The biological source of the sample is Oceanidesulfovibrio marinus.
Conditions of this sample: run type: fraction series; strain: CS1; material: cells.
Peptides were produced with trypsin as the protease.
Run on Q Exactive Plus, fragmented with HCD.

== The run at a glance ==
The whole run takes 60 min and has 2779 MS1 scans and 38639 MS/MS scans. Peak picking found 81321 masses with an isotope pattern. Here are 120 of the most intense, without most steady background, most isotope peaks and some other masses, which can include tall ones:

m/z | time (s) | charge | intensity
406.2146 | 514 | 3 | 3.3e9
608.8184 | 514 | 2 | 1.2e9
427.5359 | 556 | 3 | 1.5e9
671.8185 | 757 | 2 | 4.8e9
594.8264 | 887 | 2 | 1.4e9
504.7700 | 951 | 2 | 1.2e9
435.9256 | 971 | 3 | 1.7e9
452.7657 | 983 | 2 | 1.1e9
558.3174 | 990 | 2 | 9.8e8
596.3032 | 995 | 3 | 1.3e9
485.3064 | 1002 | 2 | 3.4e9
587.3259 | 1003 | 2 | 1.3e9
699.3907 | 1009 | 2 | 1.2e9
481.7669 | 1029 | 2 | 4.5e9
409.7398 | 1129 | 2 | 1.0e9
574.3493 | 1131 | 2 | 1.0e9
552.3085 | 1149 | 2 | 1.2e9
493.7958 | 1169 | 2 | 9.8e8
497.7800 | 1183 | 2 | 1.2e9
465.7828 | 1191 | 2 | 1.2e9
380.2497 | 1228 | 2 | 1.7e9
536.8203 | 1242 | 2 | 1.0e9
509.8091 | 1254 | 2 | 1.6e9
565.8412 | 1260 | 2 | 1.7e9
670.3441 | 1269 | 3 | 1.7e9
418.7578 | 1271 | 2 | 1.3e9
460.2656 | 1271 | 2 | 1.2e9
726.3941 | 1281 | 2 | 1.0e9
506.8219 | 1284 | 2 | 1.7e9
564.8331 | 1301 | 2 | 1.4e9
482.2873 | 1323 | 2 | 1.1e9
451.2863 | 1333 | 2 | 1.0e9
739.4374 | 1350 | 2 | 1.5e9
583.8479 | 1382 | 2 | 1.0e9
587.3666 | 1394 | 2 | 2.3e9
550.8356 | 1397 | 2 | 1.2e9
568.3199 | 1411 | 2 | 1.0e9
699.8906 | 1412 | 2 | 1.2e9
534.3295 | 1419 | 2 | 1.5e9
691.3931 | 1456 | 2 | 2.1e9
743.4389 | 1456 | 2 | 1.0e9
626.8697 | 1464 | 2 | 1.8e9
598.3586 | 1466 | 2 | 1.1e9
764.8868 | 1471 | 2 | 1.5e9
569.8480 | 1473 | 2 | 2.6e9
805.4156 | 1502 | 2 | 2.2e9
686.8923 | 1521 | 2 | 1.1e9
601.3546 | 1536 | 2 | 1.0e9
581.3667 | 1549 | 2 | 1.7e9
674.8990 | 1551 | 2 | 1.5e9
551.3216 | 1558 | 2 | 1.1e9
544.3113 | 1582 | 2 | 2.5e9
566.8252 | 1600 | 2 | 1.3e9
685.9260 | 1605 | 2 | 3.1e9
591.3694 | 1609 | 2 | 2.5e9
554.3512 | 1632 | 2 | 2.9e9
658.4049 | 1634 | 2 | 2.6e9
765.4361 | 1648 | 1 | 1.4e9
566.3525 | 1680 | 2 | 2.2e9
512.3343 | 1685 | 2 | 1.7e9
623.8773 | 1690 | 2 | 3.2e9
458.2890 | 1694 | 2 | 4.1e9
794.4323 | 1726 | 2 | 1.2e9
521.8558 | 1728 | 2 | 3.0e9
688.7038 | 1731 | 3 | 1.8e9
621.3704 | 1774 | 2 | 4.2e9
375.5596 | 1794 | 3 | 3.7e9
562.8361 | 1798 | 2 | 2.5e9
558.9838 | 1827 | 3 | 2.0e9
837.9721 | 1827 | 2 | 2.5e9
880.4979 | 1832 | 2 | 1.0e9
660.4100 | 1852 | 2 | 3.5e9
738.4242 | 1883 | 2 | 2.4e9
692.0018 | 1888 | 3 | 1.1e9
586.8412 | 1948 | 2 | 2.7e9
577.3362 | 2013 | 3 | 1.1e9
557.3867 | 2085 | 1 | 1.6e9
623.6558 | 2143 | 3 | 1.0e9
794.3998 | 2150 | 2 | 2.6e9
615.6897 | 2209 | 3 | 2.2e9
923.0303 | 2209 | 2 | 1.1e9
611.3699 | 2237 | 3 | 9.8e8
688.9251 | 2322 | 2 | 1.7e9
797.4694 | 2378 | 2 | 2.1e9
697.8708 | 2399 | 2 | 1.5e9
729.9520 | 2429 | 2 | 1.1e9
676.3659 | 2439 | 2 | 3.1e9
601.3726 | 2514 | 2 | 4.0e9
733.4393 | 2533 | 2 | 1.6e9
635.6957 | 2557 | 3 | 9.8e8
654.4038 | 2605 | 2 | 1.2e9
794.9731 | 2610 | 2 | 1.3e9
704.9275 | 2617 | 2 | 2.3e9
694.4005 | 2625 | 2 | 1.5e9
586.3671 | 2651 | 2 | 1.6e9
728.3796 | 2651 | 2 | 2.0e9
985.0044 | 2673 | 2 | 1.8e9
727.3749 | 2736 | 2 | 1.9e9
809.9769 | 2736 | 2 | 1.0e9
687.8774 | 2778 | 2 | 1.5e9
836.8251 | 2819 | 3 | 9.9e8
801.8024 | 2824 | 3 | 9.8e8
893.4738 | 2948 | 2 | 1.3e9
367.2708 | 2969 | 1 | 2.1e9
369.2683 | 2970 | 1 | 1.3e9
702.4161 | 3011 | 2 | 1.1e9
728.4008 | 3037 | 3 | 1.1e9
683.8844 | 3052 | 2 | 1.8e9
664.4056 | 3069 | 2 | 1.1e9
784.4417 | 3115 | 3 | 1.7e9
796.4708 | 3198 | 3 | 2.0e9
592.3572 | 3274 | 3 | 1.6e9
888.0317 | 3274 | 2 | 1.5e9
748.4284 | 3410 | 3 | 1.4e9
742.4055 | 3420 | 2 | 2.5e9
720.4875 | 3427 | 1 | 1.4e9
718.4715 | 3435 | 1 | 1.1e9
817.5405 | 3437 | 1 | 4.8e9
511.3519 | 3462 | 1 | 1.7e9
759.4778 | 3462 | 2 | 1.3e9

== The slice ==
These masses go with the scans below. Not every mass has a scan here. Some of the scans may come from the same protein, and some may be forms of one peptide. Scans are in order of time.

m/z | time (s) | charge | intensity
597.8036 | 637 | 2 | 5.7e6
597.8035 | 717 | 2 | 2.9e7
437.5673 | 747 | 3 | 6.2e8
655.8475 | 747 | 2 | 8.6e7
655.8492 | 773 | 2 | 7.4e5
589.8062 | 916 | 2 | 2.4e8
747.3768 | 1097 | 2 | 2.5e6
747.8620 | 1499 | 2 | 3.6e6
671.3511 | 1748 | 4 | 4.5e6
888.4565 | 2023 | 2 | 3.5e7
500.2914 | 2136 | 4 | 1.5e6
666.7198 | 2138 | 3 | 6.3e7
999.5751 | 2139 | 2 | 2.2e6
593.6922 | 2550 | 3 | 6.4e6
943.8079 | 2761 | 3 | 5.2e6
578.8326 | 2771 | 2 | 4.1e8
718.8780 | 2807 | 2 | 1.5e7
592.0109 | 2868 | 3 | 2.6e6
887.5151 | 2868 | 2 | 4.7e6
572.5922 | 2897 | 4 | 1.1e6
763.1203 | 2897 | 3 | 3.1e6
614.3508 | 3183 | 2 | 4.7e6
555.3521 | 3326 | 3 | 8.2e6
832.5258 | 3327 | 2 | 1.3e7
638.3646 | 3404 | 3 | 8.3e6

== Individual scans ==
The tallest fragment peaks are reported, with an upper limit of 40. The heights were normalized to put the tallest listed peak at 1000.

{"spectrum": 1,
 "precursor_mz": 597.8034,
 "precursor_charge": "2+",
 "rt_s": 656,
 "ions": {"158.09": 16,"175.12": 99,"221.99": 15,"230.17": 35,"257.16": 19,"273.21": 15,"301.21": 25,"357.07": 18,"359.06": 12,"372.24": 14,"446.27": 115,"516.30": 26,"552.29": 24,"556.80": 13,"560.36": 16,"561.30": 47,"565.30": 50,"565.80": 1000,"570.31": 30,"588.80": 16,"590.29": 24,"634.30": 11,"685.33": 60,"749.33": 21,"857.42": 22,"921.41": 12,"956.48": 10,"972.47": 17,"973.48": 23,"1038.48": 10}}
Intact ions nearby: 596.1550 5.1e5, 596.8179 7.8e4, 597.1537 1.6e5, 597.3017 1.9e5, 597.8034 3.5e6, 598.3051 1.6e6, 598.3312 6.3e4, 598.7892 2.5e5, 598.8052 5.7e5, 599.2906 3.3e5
Labelled peaks:
y1 +R: 175.12
y4 +TAV: 446.27
y5 +D: 561.30
b1 +(tmt)-A: 301.21
b2 +A: 372.24
b4 +M(ox)D: 634.30
b5 +D: 749.33
b7 +TA: 921.41
y1-17: 158.09
y2-17: 257.16
b4-64: 570.31
b5-64: 685.33
b7-64: 857.42
b8-64: 956.48
a1: 273.21
parent-64^2: 565.80
parent-18^2: 588.80
intact tag: 230.17
Peptide call: (tmt)-AAM(ox)DDTAVR [0.99]
From: M18 family aminopeptidase (E8L03_10840, A0ABX6NFK7)

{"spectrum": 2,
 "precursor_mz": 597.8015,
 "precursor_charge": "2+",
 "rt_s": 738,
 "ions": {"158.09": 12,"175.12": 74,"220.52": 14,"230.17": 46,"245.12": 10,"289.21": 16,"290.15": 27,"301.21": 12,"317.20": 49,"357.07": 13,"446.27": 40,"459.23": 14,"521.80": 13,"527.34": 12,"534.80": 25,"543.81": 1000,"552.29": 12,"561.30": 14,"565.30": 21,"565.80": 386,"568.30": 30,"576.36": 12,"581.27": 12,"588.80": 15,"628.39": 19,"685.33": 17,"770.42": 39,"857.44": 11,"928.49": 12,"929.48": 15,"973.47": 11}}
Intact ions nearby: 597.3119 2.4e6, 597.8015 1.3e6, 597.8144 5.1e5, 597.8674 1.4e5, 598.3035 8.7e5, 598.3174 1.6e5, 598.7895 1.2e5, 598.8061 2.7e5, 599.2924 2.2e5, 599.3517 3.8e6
Same precursor as scan 1. Recurring here: scan 1's b1, y1, y4 and y5.
Labelled peaks:
y1 +R: 175.12
y4 +TAV: 446.27
y5 +D: 561.30
b1 +(tmt)-A: 301.21
y1-17: 158.09
b5-64: 685.33
parent-64^2: 565.80
parent-18^2: 588.80
intact tag: 230.17
Peptide call: (tmt)-AAM(ox)DDTAVR [0.90]
From: M18 family aminopeptidase (E8L03_10840, A0ABX6NFK7)

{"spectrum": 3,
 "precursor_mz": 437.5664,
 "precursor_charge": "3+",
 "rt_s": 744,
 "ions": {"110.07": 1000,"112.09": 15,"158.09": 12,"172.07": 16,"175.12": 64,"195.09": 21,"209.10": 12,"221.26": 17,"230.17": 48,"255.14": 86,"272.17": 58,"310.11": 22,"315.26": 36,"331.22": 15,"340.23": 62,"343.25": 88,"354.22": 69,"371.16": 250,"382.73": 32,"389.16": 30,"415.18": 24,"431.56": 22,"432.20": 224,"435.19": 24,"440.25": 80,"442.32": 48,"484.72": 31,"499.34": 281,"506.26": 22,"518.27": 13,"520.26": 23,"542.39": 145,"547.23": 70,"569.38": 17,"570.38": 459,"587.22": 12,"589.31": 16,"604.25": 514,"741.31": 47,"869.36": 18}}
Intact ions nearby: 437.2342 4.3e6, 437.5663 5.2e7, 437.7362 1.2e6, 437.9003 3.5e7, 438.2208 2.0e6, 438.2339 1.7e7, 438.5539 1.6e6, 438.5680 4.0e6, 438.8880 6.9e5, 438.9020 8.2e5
Labelled peaks:
y1 +R: 175.12
y2 +P: 272.17
y3 +C(cam): 432.20
y4 +D: 547.23
y5 +G: 604.25
y6 +H: 741.31
y6^2: 371.16
y8 +GA: 869.36
y8^2: 435.19
y9^2 +V: 484.72
b1 +(tmt)-L: 343.25
b2 +V: 442.32
b3 +G: 499.34
b4 +A: 570.38
b5^2 +H: 354.22
b6^2 +G: 382.73
b7^2 +D: 440.25
b8^2 +C(cam): 520.26
y1-17: 158.09
y2-17: 255.14
y3-17: 415.18
y5-17: 587.22
a1: 315.26
a4: 542.39
parent-18^3: 431.56
internal HG: 195.09
internal AH: 209.10
internal HGD: 310.11
imm. H: 110.07
imm. R-17: 112.09
intact tag: 230.17
Peptide call: (tmt)-LVGAHGDC(cam)PR [0.99]
From: M18 family aminopeptidase (E8L03_10840, A0ABX6NFK7)

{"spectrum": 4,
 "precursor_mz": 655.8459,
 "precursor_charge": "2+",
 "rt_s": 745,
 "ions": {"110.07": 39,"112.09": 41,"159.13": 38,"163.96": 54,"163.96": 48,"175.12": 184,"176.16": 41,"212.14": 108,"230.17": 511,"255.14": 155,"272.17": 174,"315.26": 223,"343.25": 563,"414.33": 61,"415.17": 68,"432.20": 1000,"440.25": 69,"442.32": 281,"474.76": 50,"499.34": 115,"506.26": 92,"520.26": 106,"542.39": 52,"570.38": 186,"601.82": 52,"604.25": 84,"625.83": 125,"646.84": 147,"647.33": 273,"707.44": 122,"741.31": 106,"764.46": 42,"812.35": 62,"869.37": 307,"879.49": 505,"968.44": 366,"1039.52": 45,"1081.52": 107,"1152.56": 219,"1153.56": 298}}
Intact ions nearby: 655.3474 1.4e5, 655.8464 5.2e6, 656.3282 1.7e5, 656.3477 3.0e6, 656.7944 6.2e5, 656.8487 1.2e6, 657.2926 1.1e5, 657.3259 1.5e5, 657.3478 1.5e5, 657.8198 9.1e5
Same neutral mass as scan 3, at another charge and at about the same time. The peaks in common include that scan's b7^2, b8^2, y1, y2, y3, y5, y6 and y8.
Labelled peaks:
y1 +R: 175.12
y2 +P: 272.17
y3 +C(cam): 432.20
y5 +GD: 604.25
y6 +H: 741.31
y7 +A: 812.35
y8 +G: 869.37
y9 +V: 968.44
b1 +(tmt)-L: 343.25
b2 +V: 442.32
b3 +G: 499.34
b4 +A: 570.38
b5 +H: 707.44
b6 +G: 764.46
b7 +D: 879.49
b7^2: 440.25
b8 +C(cam): 1039.52
b8^2: 520.26
y2-17: 255.14
y3-17: 415.17
a1: 315.26
a2: 414.33
a4: 542.39
parent-18^2: 646.84
parent-17^2: 647.33
imm. H: 110.07
imm. R-17: 112.09
intact tag: 230.17
Peptide call: (tmt)-LVGAHGDC(cam)PR [0.99]
From: M18 family aminopeptidase (E8L03_10840, A0ABX6NFK7)

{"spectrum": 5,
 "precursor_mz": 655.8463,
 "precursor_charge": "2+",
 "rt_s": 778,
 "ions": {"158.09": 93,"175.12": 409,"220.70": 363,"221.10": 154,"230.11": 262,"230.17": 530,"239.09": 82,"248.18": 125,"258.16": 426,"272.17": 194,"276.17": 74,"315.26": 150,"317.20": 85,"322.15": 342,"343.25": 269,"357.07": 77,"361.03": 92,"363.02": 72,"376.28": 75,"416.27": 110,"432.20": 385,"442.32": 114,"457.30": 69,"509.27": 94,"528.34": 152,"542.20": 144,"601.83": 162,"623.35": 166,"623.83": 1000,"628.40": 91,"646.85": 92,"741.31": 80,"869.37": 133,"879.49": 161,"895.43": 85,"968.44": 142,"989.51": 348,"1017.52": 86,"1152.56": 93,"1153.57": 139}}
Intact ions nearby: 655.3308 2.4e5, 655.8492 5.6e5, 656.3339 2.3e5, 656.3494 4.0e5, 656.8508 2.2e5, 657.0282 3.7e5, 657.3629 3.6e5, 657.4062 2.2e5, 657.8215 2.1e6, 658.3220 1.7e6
The same neutral mass as scan 3, in a different charge state. Shared peaks include scan 3's b1, b2, y1, y2, y3, y6 and y8.
Labelled peaks:
y1 +R: 175.12
y2 +P: 272.17
y3 +C(cam): 432.20
y6 +HGD: 741.31
y8 +GA: 869.37
y9 +V: 968.44
b1 +(tmt)-L: 343.25
b2 +V: 442.32
b7: 879.49
y1-17: 158.09
a1: 315.26
parent-18^2: 646.85
intact tag: 230.17
Peptide call: (tmt)-LVGAHGDC(cam)PR [0.99]
From: M18 family aminopeptidase (E8L03_10840, A0ABX6NFK7)

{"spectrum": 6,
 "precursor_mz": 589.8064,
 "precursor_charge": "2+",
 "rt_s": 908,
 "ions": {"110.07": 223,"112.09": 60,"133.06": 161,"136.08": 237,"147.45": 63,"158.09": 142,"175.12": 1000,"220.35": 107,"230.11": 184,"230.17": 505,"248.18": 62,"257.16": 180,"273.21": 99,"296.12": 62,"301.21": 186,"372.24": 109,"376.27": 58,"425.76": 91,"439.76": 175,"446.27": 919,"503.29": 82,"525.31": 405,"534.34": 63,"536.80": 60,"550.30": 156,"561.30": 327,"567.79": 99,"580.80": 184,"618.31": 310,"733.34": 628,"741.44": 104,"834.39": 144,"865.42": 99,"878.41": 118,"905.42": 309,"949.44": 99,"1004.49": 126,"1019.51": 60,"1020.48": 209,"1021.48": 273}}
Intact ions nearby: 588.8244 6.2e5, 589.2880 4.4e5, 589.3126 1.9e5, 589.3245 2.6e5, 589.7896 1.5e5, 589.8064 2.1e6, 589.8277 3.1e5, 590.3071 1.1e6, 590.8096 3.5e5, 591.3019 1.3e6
Relative to scan 2, the neutral mass is about 15.99 Da lighter. Recurring here: that scan's b1, y1, y4 and y5.
Labelled peaks:
y1 +R: 175.12
y4 +TAV: 446.27
y5 +D: 561.30
y8 +AMD: 878.41
b1 +(tmt)-A: 301.21
b2 +A: 372.24
b3 +M: 503.29
b4 +D: 618.31
b5 +D: 733.34
b6 +T: 834.39
b7 +A: 905.42
b8 +V: 1004.49
y1-17: 158.09
y2-17: 257.16
a1: 273.21
parent-18^2: 580.80
imm. R-17: 112.09
intact tag: 230.17
Peptide call: (tmt)-AAMDDTAVR [0.99]
From: M18 family aminopeptidase (E8L03_10840, A0ABX6NFK7)

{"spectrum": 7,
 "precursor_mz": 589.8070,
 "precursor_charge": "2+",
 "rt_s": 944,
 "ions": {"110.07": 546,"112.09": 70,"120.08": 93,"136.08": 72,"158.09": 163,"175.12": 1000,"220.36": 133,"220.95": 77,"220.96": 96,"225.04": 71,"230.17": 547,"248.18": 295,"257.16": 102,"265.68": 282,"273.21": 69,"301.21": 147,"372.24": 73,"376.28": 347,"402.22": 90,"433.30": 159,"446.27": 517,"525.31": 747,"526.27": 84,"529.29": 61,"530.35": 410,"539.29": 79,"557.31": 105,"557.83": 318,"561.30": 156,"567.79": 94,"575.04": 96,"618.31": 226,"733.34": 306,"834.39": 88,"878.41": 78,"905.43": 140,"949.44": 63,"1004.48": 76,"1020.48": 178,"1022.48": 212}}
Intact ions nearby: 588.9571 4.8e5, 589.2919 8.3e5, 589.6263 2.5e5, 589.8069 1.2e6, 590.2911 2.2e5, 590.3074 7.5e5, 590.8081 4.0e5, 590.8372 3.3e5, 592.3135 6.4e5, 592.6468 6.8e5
Same precursor as scan 6. The peaks in common include that scan's b5, b6, b7, b8, y1, y4, y5 and y8.
Labelled peaks:
y1 +R: 175.12
y4 +TAV: 446.27
y5 +D: 561.30
y8 +AMD: 878.41
b1 +(tmt)-A: 301.21
b2 +A: 372.24
b4 +MD: 618.31
b5 +D: 733.34
b6 +T: 834.39
b7 +A: 905.43
b8 +V: 1004.48
y1-17: 158.09
y2-17: 257.16
a1: 273.21
imm. R-17: 112.09
intact tag: 230.17
Peptide call: (tmt)-AAMDDTAVR [0.99]
From: M18 family aminopeptidase (E8L03_10840, A0ABX6NFK7)

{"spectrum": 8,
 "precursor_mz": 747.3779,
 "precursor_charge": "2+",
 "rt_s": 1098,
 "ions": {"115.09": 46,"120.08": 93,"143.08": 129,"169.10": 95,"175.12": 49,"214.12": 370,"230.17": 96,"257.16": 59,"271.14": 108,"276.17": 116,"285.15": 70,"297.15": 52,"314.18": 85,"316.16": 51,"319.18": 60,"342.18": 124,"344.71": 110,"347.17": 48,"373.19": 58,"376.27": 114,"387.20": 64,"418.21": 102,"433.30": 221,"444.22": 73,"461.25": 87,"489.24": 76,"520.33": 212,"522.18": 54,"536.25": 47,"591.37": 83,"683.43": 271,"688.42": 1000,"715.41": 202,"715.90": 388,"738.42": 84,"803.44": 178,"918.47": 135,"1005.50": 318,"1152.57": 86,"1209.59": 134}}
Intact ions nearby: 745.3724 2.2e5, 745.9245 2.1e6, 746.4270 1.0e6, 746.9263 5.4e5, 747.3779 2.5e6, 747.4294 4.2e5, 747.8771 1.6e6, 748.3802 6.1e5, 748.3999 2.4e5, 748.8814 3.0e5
Labelled peaks:
y1 +K(tmt): 376.27
y2 +G: 433.30
y3 +S: 520.33
y4 +A: 591.37
y5 +P: 688.42
y6 +D: 803.44
y7 +D: 918.47
y8 +S: 1005.50
y9 +F: 1152.57
y10 +G: 1209.59
b2 +AA: 143.08
b3 +A: 214.12
b4 +A: 285.15
b5 +G: 342.18
b6 +F: 489.24
a2: 115.09
a4: 257.16
a5: 314.18
a6: 461.25
internal PA: 169.10
internal AAAG: 271.14
internal AAGF: 347.17
imm. F: 120.08
intact tag: 230.17
Peptide call: AAAAGFSDDPASGK(tmt) [0.99]
From: M18 family aminopeptidase (E8L03_10840, A0ABX6NFK7)

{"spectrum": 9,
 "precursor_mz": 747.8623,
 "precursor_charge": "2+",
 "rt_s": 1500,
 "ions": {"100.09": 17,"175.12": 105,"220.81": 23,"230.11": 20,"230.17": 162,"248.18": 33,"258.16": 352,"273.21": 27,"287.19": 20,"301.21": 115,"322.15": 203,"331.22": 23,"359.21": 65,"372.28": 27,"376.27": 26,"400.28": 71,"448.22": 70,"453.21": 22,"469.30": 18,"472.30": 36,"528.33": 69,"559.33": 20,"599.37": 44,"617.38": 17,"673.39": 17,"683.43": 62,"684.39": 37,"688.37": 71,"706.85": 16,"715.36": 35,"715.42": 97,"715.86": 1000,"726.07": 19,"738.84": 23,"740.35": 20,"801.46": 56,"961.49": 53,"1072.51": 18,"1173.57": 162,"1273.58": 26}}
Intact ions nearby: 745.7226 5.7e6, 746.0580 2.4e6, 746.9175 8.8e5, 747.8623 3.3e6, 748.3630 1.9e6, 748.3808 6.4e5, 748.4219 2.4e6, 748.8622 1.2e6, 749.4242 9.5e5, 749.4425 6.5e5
Labelled peaks:
y1 +R: 175.12
y2 +M(ox): 322.15
b1 +(tmt)-E: 359.21
b2 +L: 472.30
b3 +S: 559.33
b4 +E: 688.37
b5 +I: 801.46
b6 +C(cam): 961.49
b8 +PD: 1173.57
y2-64: 258.16
y9-64: 1072.51
a1: 331.22
parent-64^2: 715.86
intact tag: 230.17
Peptide call: (tmt)-ELSEIC(cam)PDM(ox)R [0.99]
From: HAD family phosphatase (E8L03_17360, A0ABX6NIT7)

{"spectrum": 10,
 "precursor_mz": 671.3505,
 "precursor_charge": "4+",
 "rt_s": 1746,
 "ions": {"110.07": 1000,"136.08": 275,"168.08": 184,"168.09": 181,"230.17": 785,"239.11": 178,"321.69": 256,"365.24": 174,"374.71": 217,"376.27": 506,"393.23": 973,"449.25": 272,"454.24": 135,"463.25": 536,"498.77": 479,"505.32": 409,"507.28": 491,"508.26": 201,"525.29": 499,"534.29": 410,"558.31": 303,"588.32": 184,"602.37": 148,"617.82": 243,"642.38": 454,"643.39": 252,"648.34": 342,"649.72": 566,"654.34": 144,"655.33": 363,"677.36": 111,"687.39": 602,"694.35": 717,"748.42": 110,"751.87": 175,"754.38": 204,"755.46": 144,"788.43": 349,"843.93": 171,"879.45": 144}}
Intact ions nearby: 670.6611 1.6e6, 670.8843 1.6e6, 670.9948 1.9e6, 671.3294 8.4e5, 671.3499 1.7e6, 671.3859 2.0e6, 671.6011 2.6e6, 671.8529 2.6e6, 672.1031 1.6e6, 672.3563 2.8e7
Labelled peaks:
y1 +K(tmt): 376.27
y2 +E: 505.32
y3 +H: 642.38
y3^2: 321.69
y4 +L: 755.46
y7^2 +YQE: 588.32
y9^2 +PD: 694.35
y10^2 +D: 751.87
y12^2 +AI: 843.93
y13^2 +A: 879.45
b5: 687.39
b6 +T: 788.43
b7^2 +H: 463.25
b8^2 +A: 498.77
b9^2 +A: 534.29
b11^2 +ID: 648.34
b13^2 +PD: 754.38
b7-18^2: 454.24
b9-18^2: 525.29
internal TH: 239.11
imm. H: 110.07
imm. Y: 136.08
intact tag: 230.17
Peptide call: (tmt)-AISADTHAAIDPDYQELHEK(tmt) [0.99]
From: M18 family aminopeptidase (E8L03_10840, A0ABX6NFK7)

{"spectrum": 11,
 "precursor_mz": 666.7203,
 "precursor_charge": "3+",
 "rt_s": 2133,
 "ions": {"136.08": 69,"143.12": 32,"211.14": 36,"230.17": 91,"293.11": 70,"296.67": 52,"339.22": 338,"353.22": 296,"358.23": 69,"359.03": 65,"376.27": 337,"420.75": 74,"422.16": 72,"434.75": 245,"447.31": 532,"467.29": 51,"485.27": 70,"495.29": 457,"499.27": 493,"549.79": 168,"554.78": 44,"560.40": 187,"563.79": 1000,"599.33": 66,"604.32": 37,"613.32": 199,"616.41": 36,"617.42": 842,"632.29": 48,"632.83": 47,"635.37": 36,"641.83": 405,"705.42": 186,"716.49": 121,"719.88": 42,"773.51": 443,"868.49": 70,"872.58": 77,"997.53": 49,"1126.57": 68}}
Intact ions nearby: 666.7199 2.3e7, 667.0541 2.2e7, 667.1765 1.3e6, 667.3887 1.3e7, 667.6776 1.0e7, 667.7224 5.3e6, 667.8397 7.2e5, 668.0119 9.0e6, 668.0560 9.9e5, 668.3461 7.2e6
Labelled peaks:
y1 +K(tmt): 376.27
y2 +A: 447.31
y3 +L: 560.40
y4 +G: 617.42
y5 +V: 716.49
y6 +G: 773.51
y7 +V: 872.58
b1 +(tmt)-Q: 358.23
b2 +H: 495.29
b3^2 +P: 296.67
b4 +L: 705.42
b4^2: 353.22
b5 +Y: 868.49
b5^2: 434.75
b6 +E: 997.53
b6^2: 499.27
b7 +E: 1126.57
b7^2: 563.79
b8^2 +V: 613.32
b9^2 +G: 641.83
b11^2 +VG: 719.88
b7-18^2: 554.78
b8-18^2: 604.32
b9-18^2: 632.83
a2: 467.29
internal PL: 211.14
internal YE: 293.11
internal YEE: 422.16
internal PLYEE: 632.29
imm. Y: 136.08
intact tag: 230.17
Peptide call: (tmt)-QHPLYEEVGVGLAK(tmt) [0.99]
From: M18 family aminopeptidase (E8L03_10840, A0ABX6NFK7)

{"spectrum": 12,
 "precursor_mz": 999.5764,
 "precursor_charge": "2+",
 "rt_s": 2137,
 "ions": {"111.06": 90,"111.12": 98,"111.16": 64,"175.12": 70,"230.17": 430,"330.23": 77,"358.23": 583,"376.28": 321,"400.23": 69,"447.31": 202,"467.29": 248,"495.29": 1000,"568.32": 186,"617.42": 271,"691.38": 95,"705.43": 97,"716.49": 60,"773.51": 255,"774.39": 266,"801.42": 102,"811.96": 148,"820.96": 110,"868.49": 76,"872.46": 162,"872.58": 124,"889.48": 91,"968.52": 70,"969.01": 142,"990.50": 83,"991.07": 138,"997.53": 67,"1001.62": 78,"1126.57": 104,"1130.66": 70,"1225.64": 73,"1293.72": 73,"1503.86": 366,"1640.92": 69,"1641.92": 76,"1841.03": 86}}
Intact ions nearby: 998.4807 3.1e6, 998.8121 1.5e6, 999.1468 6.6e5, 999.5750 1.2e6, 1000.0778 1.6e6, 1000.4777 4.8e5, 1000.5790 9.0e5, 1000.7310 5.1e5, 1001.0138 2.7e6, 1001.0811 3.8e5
The same neutral mass as scan 11, at another charge and at about the same time. Recurring here: that scan's b6, b7, y1, y2, y4, y5, y6 and y7.
Labelled peaks:
y1 +K(tmt): 376.28
y2 +A: 447.31
y4 +GL: 617.42
y5 +V: 716.49
y6 +G: 773.51
y7 +V: 872.58
y8 +E: 1001.62
y9 +E: 1130.66
y10 +Y: 1293.72
y12 +PL: 1503.86
y13 +H: 1640.92
y13^2: 820.96
b1 +(tmt)-Q: 358.23
b2 +H: 495.29
b4 +PL: 705.43
b5 +Y: 868.49
b6 +E: 997.53
b7 +E: 1126.57
b8 +V: 1225.64
b10^2 +GV: 691.38
y13-18^2: 811.96
a1: 330.23
a2: 467.29
intact tag: 230.17
y13 iso1: 1641.92
Peptide call: (tmt)-QHPLYEEVGVGLAK(tmt) [0.99]
From: M18 family aminopeptidase (E8L03_10840, A0ABX6NFK7)

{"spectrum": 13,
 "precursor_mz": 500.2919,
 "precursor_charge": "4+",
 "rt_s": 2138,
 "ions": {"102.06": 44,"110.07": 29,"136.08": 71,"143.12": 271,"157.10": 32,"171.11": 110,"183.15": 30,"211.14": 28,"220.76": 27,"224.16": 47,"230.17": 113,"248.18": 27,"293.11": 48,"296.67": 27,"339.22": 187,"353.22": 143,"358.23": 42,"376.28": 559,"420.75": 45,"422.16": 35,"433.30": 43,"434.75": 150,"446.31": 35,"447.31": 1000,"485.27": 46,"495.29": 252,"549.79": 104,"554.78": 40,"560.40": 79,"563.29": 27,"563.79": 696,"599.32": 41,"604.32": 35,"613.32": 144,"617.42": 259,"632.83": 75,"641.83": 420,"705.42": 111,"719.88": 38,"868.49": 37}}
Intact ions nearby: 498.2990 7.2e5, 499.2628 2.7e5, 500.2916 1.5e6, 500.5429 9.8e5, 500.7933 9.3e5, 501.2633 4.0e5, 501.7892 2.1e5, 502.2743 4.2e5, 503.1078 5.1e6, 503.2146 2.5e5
The same neutral mass as scan 12, in a different charge state and at about the same time. The peaks in common include that scan's b1, b2, b4, b5, y1, y2 and y4.
Labelled peaks:
y1 +K(tmt): 376.28
y2 +A: 447.31
y2^2: 224.16
y3 +L: 560.40
y4 +G: 617.42
b1 +(tmt)-Q: 358.23
b2 +H: 495.29
b3^2 +P: 296.67
b4 +L: 705.42
b4^2: 353.22
b5 +Y: 868.49
b5^2: 434.75
b7^2 +EE: 563.79
b8^2 +V: 613.32
b9^2 +G: 641.83
b11^2 +VG: 719.88
b7-18^2: 554.78
b8-18^2: 604.32
b9-18^2: 632.83
internal GL-28: 143.12
internal VG: 157.10
internal GL: 171.11
internal PL-28: 183.15
internal PL: 211.14
internal YE: 293.11
internal YEE: 422.16
imm. E: 102.06
imm. H: 110.07
imm. Y: 136.08
intact tag: 230.17
Peptide call: (tmt)-QHPLYEEVGVGLAK(tmt) [0.99]
From: M18 family aminopeptidase (E8L03_10840, A0ABX6NFK7)

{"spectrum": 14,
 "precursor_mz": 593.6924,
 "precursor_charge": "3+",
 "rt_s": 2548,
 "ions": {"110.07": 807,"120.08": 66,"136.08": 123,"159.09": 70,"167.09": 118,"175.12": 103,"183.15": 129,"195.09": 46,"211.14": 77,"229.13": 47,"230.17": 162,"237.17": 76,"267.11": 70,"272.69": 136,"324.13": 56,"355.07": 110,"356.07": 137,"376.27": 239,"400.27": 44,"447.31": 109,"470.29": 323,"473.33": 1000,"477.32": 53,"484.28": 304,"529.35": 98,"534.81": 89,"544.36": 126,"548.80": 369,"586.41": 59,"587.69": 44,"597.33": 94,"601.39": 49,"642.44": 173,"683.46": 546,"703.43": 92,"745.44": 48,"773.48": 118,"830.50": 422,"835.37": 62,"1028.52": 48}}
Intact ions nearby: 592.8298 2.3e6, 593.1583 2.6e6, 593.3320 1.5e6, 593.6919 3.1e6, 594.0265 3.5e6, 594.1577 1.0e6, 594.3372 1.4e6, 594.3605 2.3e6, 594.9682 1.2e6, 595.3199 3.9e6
Labelled peaks:
y1 +K(tmt): 376.27
y2 +P: 473.33
y2^2: 237.17
y3 +L: 586.41
y4 +P: 683.46
b3 +(tmt)-LSV: 529.35
b4 +I: 642.44
b5 +M: 773.48
b6 +G: 830.50
b7^2 +H: 484.28
b8^2 +E: 548.80
b9^2 +P: 597.33
parent-18^3: 587.69
internal GH-28: 167.09
internal PL-28: 183.15
internal GH: 195.09
internal PL: 211.14
internal HE: 267.11
internal GHE: 324.13
imm. H: 110.07
intact tag: 230.17
Peptide call: (tmt)-LSVIMGHEPLPK(tmt) [0.99]
From: M18 family aminopeptidase (E8L03_10840, A0ABX6NFK7)

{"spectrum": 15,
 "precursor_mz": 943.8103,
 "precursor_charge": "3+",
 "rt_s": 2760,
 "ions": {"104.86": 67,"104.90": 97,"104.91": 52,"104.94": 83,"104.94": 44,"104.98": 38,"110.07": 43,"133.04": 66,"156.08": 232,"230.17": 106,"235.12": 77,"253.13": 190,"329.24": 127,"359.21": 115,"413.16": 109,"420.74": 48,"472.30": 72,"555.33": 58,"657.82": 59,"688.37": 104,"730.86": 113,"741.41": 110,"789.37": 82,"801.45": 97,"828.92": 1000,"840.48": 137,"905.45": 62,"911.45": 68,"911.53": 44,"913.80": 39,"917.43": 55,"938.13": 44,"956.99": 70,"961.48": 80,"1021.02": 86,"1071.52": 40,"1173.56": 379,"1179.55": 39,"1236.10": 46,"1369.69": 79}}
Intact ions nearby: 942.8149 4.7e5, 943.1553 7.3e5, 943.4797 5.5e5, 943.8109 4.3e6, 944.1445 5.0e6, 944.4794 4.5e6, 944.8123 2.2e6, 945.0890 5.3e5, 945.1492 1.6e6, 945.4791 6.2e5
Relative to scan 9, the neutral mass is about 1334.70 Da heavier. Recurring here: that scan's b1, b2, b4, b5, b6 and b8.
Labelled peaks:
y6: 789.37
y7 +Q: 917.43
y11: 1369.69
y13^2 +MR: 828.92
y17^2: 1071.52
y19^2 +SE: 1179.55
y20^2 +L: 1236.10
b1 +(tmt)-E: 359.21
b2 +L: 472.30
b4 +SE: 688.37
b5 +I: 801.45
b6 +C(cam): 961.48
b8 +PD: 1173.56
b10^2 +MR: 730.86
b14^2: 956.99
b15^2 +Q: 1021.02
parent-17^3: 938.13
imm. C(cam): 133.04
intact tag: 230.17
Peptide call: (tmt)-ELSEIC(cam)PDMRPLLEQPPYC(cam)RP [0.90]
From: HAD family phosphatase (E8L03_17360, A0ABX6NIT7)

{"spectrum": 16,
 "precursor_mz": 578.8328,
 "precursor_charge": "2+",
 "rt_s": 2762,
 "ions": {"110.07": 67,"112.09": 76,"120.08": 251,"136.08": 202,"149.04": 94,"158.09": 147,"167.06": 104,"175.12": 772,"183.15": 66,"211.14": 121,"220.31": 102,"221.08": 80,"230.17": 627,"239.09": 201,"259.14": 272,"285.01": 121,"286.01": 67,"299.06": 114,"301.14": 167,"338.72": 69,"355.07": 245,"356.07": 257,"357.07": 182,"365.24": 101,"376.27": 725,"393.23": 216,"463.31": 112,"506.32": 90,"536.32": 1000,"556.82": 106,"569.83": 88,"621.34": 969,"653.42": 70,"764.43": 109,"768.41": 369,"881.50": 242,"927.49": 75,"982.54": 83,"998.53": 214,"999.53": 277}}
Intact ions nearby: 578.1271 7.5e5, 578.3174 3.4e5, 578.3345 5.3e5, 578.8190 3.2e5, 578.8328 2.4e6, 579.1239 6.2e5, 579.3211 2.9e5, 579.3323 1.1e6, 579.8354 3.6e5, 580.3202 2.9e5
Labelled peaks:
y1 +R: 175.12
y4 +FLT: 536.32
y6 +LD: 764.43
b1 +(tmt)-Y: 393.23
b2 +L: 506.32
b3 +D: 621.34
b4 +F: 768.41
b5 +L: 881.50
b6 +T: 982.54
y1-17: 158.09
y2-17: 259.14
a1: 365.24
parent-18^2: 569.83
imm. R-17: 112.09
imm. F: 120.08
imm. Y: 136.08
intact tag: 230.17
Peptide call: (tmt)-YLDFLTR [0.99]
From: M18 family aminopeptidase (E8L03_10840, A0ABX6NFK7)

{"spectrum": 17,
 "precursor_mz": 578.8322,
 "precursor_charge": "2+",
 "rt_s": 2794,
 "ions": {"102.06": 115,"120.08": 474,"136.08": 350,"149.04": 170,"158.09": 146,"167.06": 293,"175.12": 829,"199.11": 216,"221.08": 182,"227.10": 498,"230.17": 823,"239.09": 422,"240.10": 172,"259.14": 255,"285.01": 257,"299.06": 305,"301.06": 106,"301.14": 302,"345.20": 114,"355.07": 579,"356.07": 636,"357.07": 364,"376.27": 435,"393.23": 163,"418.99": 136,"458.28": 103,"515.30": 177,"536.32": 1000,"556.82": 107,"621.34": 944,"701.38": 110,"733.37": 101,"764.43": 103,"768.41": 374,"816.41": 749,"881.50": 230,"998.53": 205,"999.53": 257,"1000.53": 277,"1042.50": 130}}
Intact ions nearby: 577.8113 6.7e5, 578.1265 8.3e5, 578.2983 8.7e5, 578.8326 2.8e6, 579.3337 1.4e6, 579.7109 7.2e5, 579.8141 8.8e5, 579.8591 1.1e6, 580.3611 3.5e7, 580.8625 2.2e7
Same precursor as scan 16. The peaks in common include that scan's b1, b3, b4, b5, y1, y4 and y6.
Labelled peaks:
y1 +R: 175.12
y4 +FLT: 536.32
y6 +LD: 764.43
b1 +(tmt)-Y: 393.23
b3 +LD: 621.34
b4 +F: 768.41
b5 +L: 881.50
y1-17: 158.09
y2-17: 259.14
imm. F: 120.08
imm. Y: 136.08
intact tag: 230.17
Peptide call: (tmt)-YLDFLTR [0.99]
From: M18 family aminopeptidase (E8L03_10840, A0ABX6NFK7)

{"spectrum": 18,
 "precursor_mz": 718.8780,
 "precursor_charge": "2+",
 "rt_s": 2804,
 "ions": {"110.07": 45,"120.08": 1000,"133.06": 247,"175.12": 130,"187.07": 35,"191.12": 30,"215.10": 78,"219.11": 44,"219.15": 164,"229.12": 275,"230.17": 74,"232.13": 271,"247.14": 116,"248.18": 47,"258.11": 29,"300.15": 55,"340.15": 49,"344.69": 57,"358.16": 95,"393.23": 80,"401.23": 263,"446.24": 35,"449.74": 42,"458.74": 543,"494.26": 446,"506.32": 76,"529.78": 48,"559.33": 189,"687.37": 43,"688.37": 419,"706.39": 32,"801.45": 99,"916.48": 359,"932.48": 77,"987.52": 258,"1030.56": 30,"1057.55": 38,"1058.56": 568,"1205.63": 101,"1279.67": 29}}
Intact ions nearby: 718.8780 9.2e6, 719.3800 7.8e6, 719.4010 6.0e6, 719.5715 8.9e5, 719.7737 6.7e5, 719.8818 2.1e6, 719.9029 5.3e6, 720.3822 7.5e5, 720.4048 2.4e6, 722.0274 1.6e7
Labelled peaks:
y1 +N: 133.06
y2 +V: 232.13
b2 +(tmt)-ES: 446.24
b3 +I: 559.33
b4 +E: 688.37
b5 +L: 801.45
b6 +D: 916.48
b7 +A: 987.52
b8 +A: 1058.56
b9 +F: 1205.63
y2-17: 215.10
a8: 1030.56
internal DA: 187.07
internal AF-28: 191.12
internal AF: 219.11
internal FV-28: 219.15
internal LD: 229.12
internal FV: 247.14
internal DAA: 258.11
internal LDA: 300.15
internal ELD-18: 340.15
internal ELD: 358.16
imm. F: 120.08
intact tag: 230.17
Peptide call: (tmt)-ESIELDAAFVN [0.99]
From: Osmotically inducible protein OsmC (DQK91_04520, A0A6P1ZK12)

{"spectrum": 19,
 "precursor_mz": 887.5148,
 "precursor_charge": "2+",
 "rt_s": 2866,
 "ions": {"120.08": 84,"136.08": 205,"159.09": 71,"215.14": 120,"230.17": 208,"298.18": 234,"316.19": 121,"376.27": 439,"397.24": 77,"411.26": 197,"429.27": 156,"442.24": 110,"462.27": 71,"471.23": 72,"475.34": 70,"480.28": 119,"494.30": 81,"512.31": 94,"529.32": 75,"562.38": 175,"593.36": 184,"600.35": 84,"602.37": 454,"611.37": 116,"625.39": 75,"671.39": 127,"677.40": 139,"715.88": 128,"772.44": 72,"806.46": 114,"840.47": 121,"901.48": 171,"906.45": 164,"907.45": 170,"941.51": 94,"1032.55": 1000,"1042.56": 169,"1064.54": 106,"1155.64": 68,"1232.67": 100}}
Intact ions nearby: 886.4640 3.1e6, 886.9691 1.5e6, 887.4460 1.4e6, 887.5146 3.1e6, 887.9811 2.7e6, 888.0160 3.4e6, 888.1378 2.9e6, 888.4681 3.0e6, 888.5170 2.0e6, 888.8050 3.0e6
Labelled peaks:
y1 +K(tmt): 376.27
y3 +PE: 602.37
y5 +GF: 806.46
y7 +PE: 1032.55
y9 +TV: 1232.67
b2 +IT: 215.14
b3 +T: 316.19
b4 +L: 429.27
b3-18: 298.18
b4-18: 411.26
b6-18: 625.39
imm. F: 120.08
intact tag: 230.17
Peptide call: ITTLITVPEGFPEK(tmt) [0.99]
From: Osmotically inducible protein OsmC (DQK91_04520, A0A6P1ZK12)

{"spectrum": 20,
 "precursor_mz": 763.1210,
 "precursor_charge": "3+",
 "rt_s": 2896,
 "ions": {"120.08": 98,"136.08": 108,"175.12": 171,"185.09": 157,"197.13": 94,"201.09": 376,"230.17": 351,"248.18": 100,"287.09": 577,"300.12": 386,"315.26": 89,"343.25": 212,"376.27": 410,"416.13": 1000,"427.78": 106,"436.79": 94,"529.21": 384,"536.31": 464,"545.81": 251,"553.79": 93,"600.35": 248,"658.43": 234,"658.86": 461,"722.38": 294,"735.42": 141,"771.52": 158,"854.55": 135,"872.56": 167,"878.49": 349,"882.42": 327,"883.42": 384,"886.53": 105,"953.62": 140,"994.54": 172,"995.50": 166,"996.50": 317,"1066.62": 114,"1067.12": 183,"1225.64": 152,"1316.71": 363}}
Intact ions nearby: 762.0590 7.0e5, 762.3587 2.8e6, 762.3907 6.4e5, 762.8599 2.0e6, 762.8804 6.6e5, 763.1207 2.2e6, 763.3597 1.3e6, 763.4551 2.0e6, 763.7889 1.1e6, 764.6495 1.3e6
Labelled peaks:
y1 +R: 175.12
y5: 886.53
y7^2 +GF: 545.81
y9 +PE: 1316.71
y9^2: 658.86
b1 +(tmt)-I: 343.25
b4 +TTL: 658.43
b5 +I: 771.52
b6 +T: 872.56
b6-18: 854.55
b7-18: 953.62
a1: 315.26
imm. F: 120.08
intact tag: 230.17
Peptide call: (tmt)-ITTLITVPEGFPEK(tmt)QR [0.99]
From: Osmotically inducible protein OsmC (DQK91_04520, A0A6P1ZK12)

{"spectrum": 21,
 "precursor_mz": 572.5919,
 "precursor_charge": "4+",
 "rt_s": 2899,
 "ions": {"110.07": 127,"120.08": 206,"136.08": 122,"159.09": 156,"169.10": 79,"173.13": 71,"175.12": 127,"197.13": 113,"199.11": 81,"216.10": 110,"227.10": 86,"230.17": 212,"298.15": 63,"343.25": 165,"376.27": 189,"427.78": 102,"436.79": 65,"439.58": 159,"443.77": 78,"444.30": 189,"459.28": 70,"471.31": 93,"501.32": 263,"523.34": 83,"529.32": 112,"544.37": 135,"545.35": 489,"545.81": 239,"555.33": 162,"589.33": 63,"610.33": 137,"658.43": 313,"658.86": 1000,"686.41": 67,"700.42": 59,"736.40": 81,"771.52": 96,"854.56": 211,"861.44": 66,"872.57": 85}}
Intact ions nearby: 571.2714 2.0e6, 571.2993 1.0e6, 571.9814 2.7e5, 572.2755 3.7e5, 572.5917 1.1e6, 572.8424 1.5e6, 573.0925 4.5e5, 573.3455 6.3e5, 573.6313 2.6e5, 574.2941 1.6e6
Same neutral mass as scan 20, at another charge and at about the same time. The peaks in common include that scan's b1, b4, b5, b6, y1, y7^2 and y9^2.
Labelled peaks:
y1 +R: 175.12
y5^2: 443.77
y7^2 +GF: 545.81
y8^2 +E: 610.33
y9^2 +P: 658.86
y9^3: 439.58
b1 +(tmt)-I: 343.25
b2 +T: 444.30
b3 +T: 545.35
b4 +L: 658.43
b5 +I: 771.52
b6 +T: 872.57
b6-18: 854.56
internal VP: 197.13
internal PE-28: 199.11
internal PE: 227.10
imm. F: 120.08
intact tag: 230.17
Peptide call: (tmt)-ITTLITVPEGFPEK(tmt)QR [0.99]
From: Osmotically inducible protein OsmC (DQK91_04520, A0A6P1ZK12)

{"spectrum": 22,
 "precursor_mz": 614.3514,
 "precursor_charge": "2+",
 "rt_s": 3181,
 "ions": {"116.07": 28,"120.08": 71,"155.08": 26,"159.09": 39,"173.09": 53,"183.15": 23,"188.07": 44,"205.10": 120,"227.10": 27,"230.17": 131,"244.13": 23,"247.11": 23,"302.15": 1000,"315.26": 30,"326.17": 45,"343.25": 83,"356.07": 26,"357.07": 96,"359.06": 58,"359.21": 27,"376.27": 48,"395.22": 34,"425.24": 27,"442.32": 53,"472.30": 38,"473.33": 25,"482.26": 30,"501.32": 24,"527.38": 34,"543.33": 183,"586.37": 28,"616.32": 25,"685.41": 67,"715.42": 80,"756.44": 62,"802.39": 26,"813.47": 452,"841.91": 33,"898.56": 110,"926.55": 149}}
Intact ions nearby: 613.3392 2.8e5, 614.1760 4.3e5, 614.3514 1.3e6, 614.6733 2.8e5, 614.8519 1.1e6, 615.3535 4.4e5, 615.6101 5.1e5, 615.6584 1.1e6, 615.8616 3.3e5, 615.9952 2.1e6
Labelled peaks:
y1 +W: 205.10
y2 +P: 302.15
b1 +(tmt)-I: 343.25
b2 +V: 442.32
b4 +NE: 685.41
b5 +A: 756.44
b6 +G: 813.47
b7 +I: 926.55
a1: 315.26
a7: 898.56
imm. W: 159.09
intact tag: 230.17
Peptide call: (tmt)-IVNEAGIPW [0.99]
From: M18 family aminopeptidase (E8L03_10840, A0ABX6NFK7)

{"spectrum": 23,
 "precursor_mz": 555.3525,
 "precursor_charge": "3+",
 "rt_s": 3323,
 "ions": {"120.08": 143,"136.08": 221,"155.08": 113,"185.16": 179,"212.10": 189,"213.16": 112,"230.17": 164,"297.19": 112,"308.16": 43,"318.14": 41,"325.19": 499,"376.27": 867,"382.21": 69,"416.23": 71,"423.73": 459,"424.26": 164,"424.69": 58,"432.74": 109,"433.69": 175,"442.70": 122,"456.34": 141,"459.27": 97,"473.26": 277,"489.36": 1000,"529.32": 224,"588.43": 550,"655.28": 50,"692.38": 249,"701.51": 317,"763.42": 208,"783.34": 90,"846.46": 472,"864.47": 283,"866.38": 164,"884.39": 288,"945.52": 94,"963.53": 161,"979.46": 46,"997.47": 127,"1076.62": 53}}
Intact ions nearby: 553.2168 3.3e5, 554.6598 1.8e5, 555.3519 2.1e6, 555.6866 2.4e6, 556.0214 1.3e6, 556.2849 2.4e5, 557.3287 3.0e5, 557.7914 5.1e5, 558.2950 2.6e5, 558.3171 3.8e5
Labelled peaks:
y1 +K(tmt): 376.27
y2 +L: 489.36
y3 +V: 588.43
y4 +L: 701.51
b2 +(tmt)-AD: 416.23
b3 +L: 529.32
b4 +Y: 692.38
b5 +A: 763.42
b6 +T: 864.47
b7 +V: 963.53
b8 +L: 1076.62
b6-18: 846.46
b7-18: 945.52
internal VL-28: 185.16
internal VL: 213.16
imm. Y: 136.08
intact tag: 230.17
Peptide call: (tmt)-ADLYATVLVLK(tmt) [0.99]
From: M18 family aminopeptidase (E8L03_10840, A0ABX6NFK7)

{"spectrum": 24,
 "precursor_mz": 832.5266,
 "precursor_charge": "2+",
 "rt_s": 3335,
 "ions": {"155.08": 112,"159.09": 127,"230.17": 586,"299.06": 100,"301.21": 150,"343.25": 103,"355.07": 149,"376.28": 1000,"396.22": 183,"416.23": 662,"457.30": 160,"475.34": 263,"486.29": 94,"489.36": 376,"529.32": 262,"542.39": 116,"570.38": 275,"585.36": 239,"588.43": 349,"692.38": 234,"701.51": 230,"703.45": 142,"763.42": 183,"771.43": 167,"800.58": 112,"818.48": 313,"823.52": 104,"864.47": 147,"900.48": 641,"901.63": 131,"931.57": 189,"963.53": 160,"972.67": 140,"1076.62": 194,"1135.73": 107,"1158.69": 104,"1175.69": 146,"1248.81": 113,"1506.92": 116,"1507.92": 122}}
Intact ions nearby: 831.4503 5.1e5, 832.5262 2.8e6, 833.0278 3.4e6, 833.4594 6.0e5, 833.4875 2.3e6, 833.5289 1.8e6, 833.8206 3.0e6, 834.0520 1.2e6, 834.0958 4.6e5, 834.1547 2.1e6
The same neutral mass as scan 23, at another charge and at about the same time. Recurring here: that scan's b5, b6, b7, b8, y1, y2, y3 and y4.
Labelled peaks:
y1 +K(tmt): 376.28
y2 +L: 489.36
y3 +V: 588.43
y4 +L: 701.51
y5 +V: 800.58
y6 +T: 901.63
y7 +A: 972.67
y8 +Y: 1135.73
y9 +L: 1248.81
b1 +(tmt)-A: 301.21
b2 +D: 416.23
b3 +L: 529.32
b4 +Y: 692.38
b5 +A: 763.42
b6 +T: 864.47
b7 +V: 963.53
b8 +L: 1076.62
b9 +V: 1175.69
parent-18^2: 823.52
intact tag: 230.17
Peptide call: (tmt)-ADLYATVLVLK(tmt) [0.99]
From: M18 family aminopeptidase (E8L03_10840, A0ABX6NFK7)

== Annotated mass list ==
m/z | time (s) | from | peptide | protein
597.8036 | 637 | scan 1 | (tmt)-AAM(ox)DDTAVR | M18 family aminopeptidase (A0ABX6NFK7)
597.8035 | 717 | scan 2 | (tmt)-AAM(ox)DDTAVR | M18 family aminopeptidase (A0ABX6NFK7)
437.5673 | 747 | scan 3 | (tmt)-LVGAHGDC(cam)PR | M18 family aminopeptidase (A0ABX6NFK7)
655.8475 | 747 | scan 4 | (tmt)-LVGAHGDC(cam)PR | M18 family aminopeptidase (A0ABX6NFK7)
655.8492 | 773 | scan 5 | (tmt)-LVGAHGDC(cam)PR | M18 family aminopeptidase (A0ABX6NFK7)
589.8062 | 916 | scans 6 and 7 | (tmt)-AAMDDTAVR | M18 family aminopeptidase (A0ABX6NFK7)
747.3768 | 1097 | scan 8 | AAAAGFSDDPASGK(tmt) | M18 family aminopeptidase (A0ABX6NFK7)
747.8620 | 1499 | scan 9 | (tmt)-ELSEIC(cam)PDM(ox)R | HAD family phosphatase (A0ABX6NIT7)
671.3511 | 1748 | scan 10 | (tmt)-AISADTHAAIDPDYQELHEK(tmt) | M18 family aminopeptidase (A0ABX6NFK7)
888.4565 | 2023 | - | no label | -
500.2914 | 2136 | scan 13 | (tmt)-QHPLYEEVGVGLAK(tmt) | M18 family aminopeptidase (A0ABX6NFK7)
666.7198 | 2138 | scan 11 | (tmt)-QHPLYEEVGVGLAK(tmt) | M18 family aminopeptidase (A0ABX6NFK7)
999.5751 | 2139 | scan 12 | (tmt)-QHPLYEEVGVGLAK(tmt) | M18 family aminopeptidase (A0ABX6NFK7)
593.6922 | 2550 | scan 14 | (tmt)-LSVIMGHEPLPK(tmt) | M18 family aminopeptidase (A0ABX6NFK7)
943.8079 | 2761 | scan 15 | (tmt)-ELSEIC(cam)PDMRPLLEQPPYC(cam)RP | HAD family phosphatase (A0ABX6NIT7)
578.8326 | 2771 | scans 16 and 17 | (tmt)-YLDFLTR | M18 family aminopeptidase (A0ABX6NFK7)
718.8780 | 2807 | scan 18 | (tmt)-ESIELDAAFVN | Osmotically inducible protein OsmC (A0A6P1ZK12)
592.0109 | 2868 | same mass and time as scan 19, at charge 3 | ITTLITVPEGFPEK(tmt) | Osmotically inducible protein OsmC (A0A6P1ZK12)
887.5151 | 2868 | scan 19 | ITTLITVPEGFPEK(tmt) | Osmotically inducible protein OsmC (A0A6P1ZK12)
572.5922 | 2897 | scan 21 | (tmt)-ITTLITVPEGFPEK(tmt)QR | Osmotically inducible protein OsmC (A0A6P1ZK12)
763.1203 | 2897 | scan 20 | (tmt)-ITTLITVPEGFPEK(tmt)QR | Osmotically inducible protein OsmC (A0A6P1ZK12)
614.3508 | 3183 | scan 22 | (tmt)-IVNEAGIPW | M18 family aminopeptidase (A0ABX6NFK7)
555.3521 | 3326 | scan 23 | (tmt)-ADLYATVLVLK(tmt) | M18 family aminopeptidase (A0ABX6NFK7)
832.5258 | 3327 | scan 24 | (tmt)-ADLYATVLVLK(tmt) | M18 family aminopeptidase (A0ABX6NFK7)
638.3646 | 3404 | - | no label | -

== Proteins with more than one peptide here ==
- Scans 1, 2, 3, 4, 5, 6, 7, 8, 10, 11, 12, 13, 14, 16, 17, 22, 23 and 24: 9 peptides of M18 family aminopeptidase (E8L03_10840, A0ABX6NFK7). These scans cover residues 24-39, 54-67, 93-102, 107-120, 191-202, 347-366, 404-412 and 459-469 of its 474 residues.
- Scans 9 and 15: 2 peptides of HAD family phosphatase (E8L03_17360, A0ABX6NIT7). These scans cover residues 197-217 of its 217 residues.
- Scans 18, 19, 20 and 21: 3 peptides of Osmotically inducible protein OsmC (DQK91_04520, A0A6P1ZK12). These scans cover residues 88-103 and 121-131 of its 131 residues.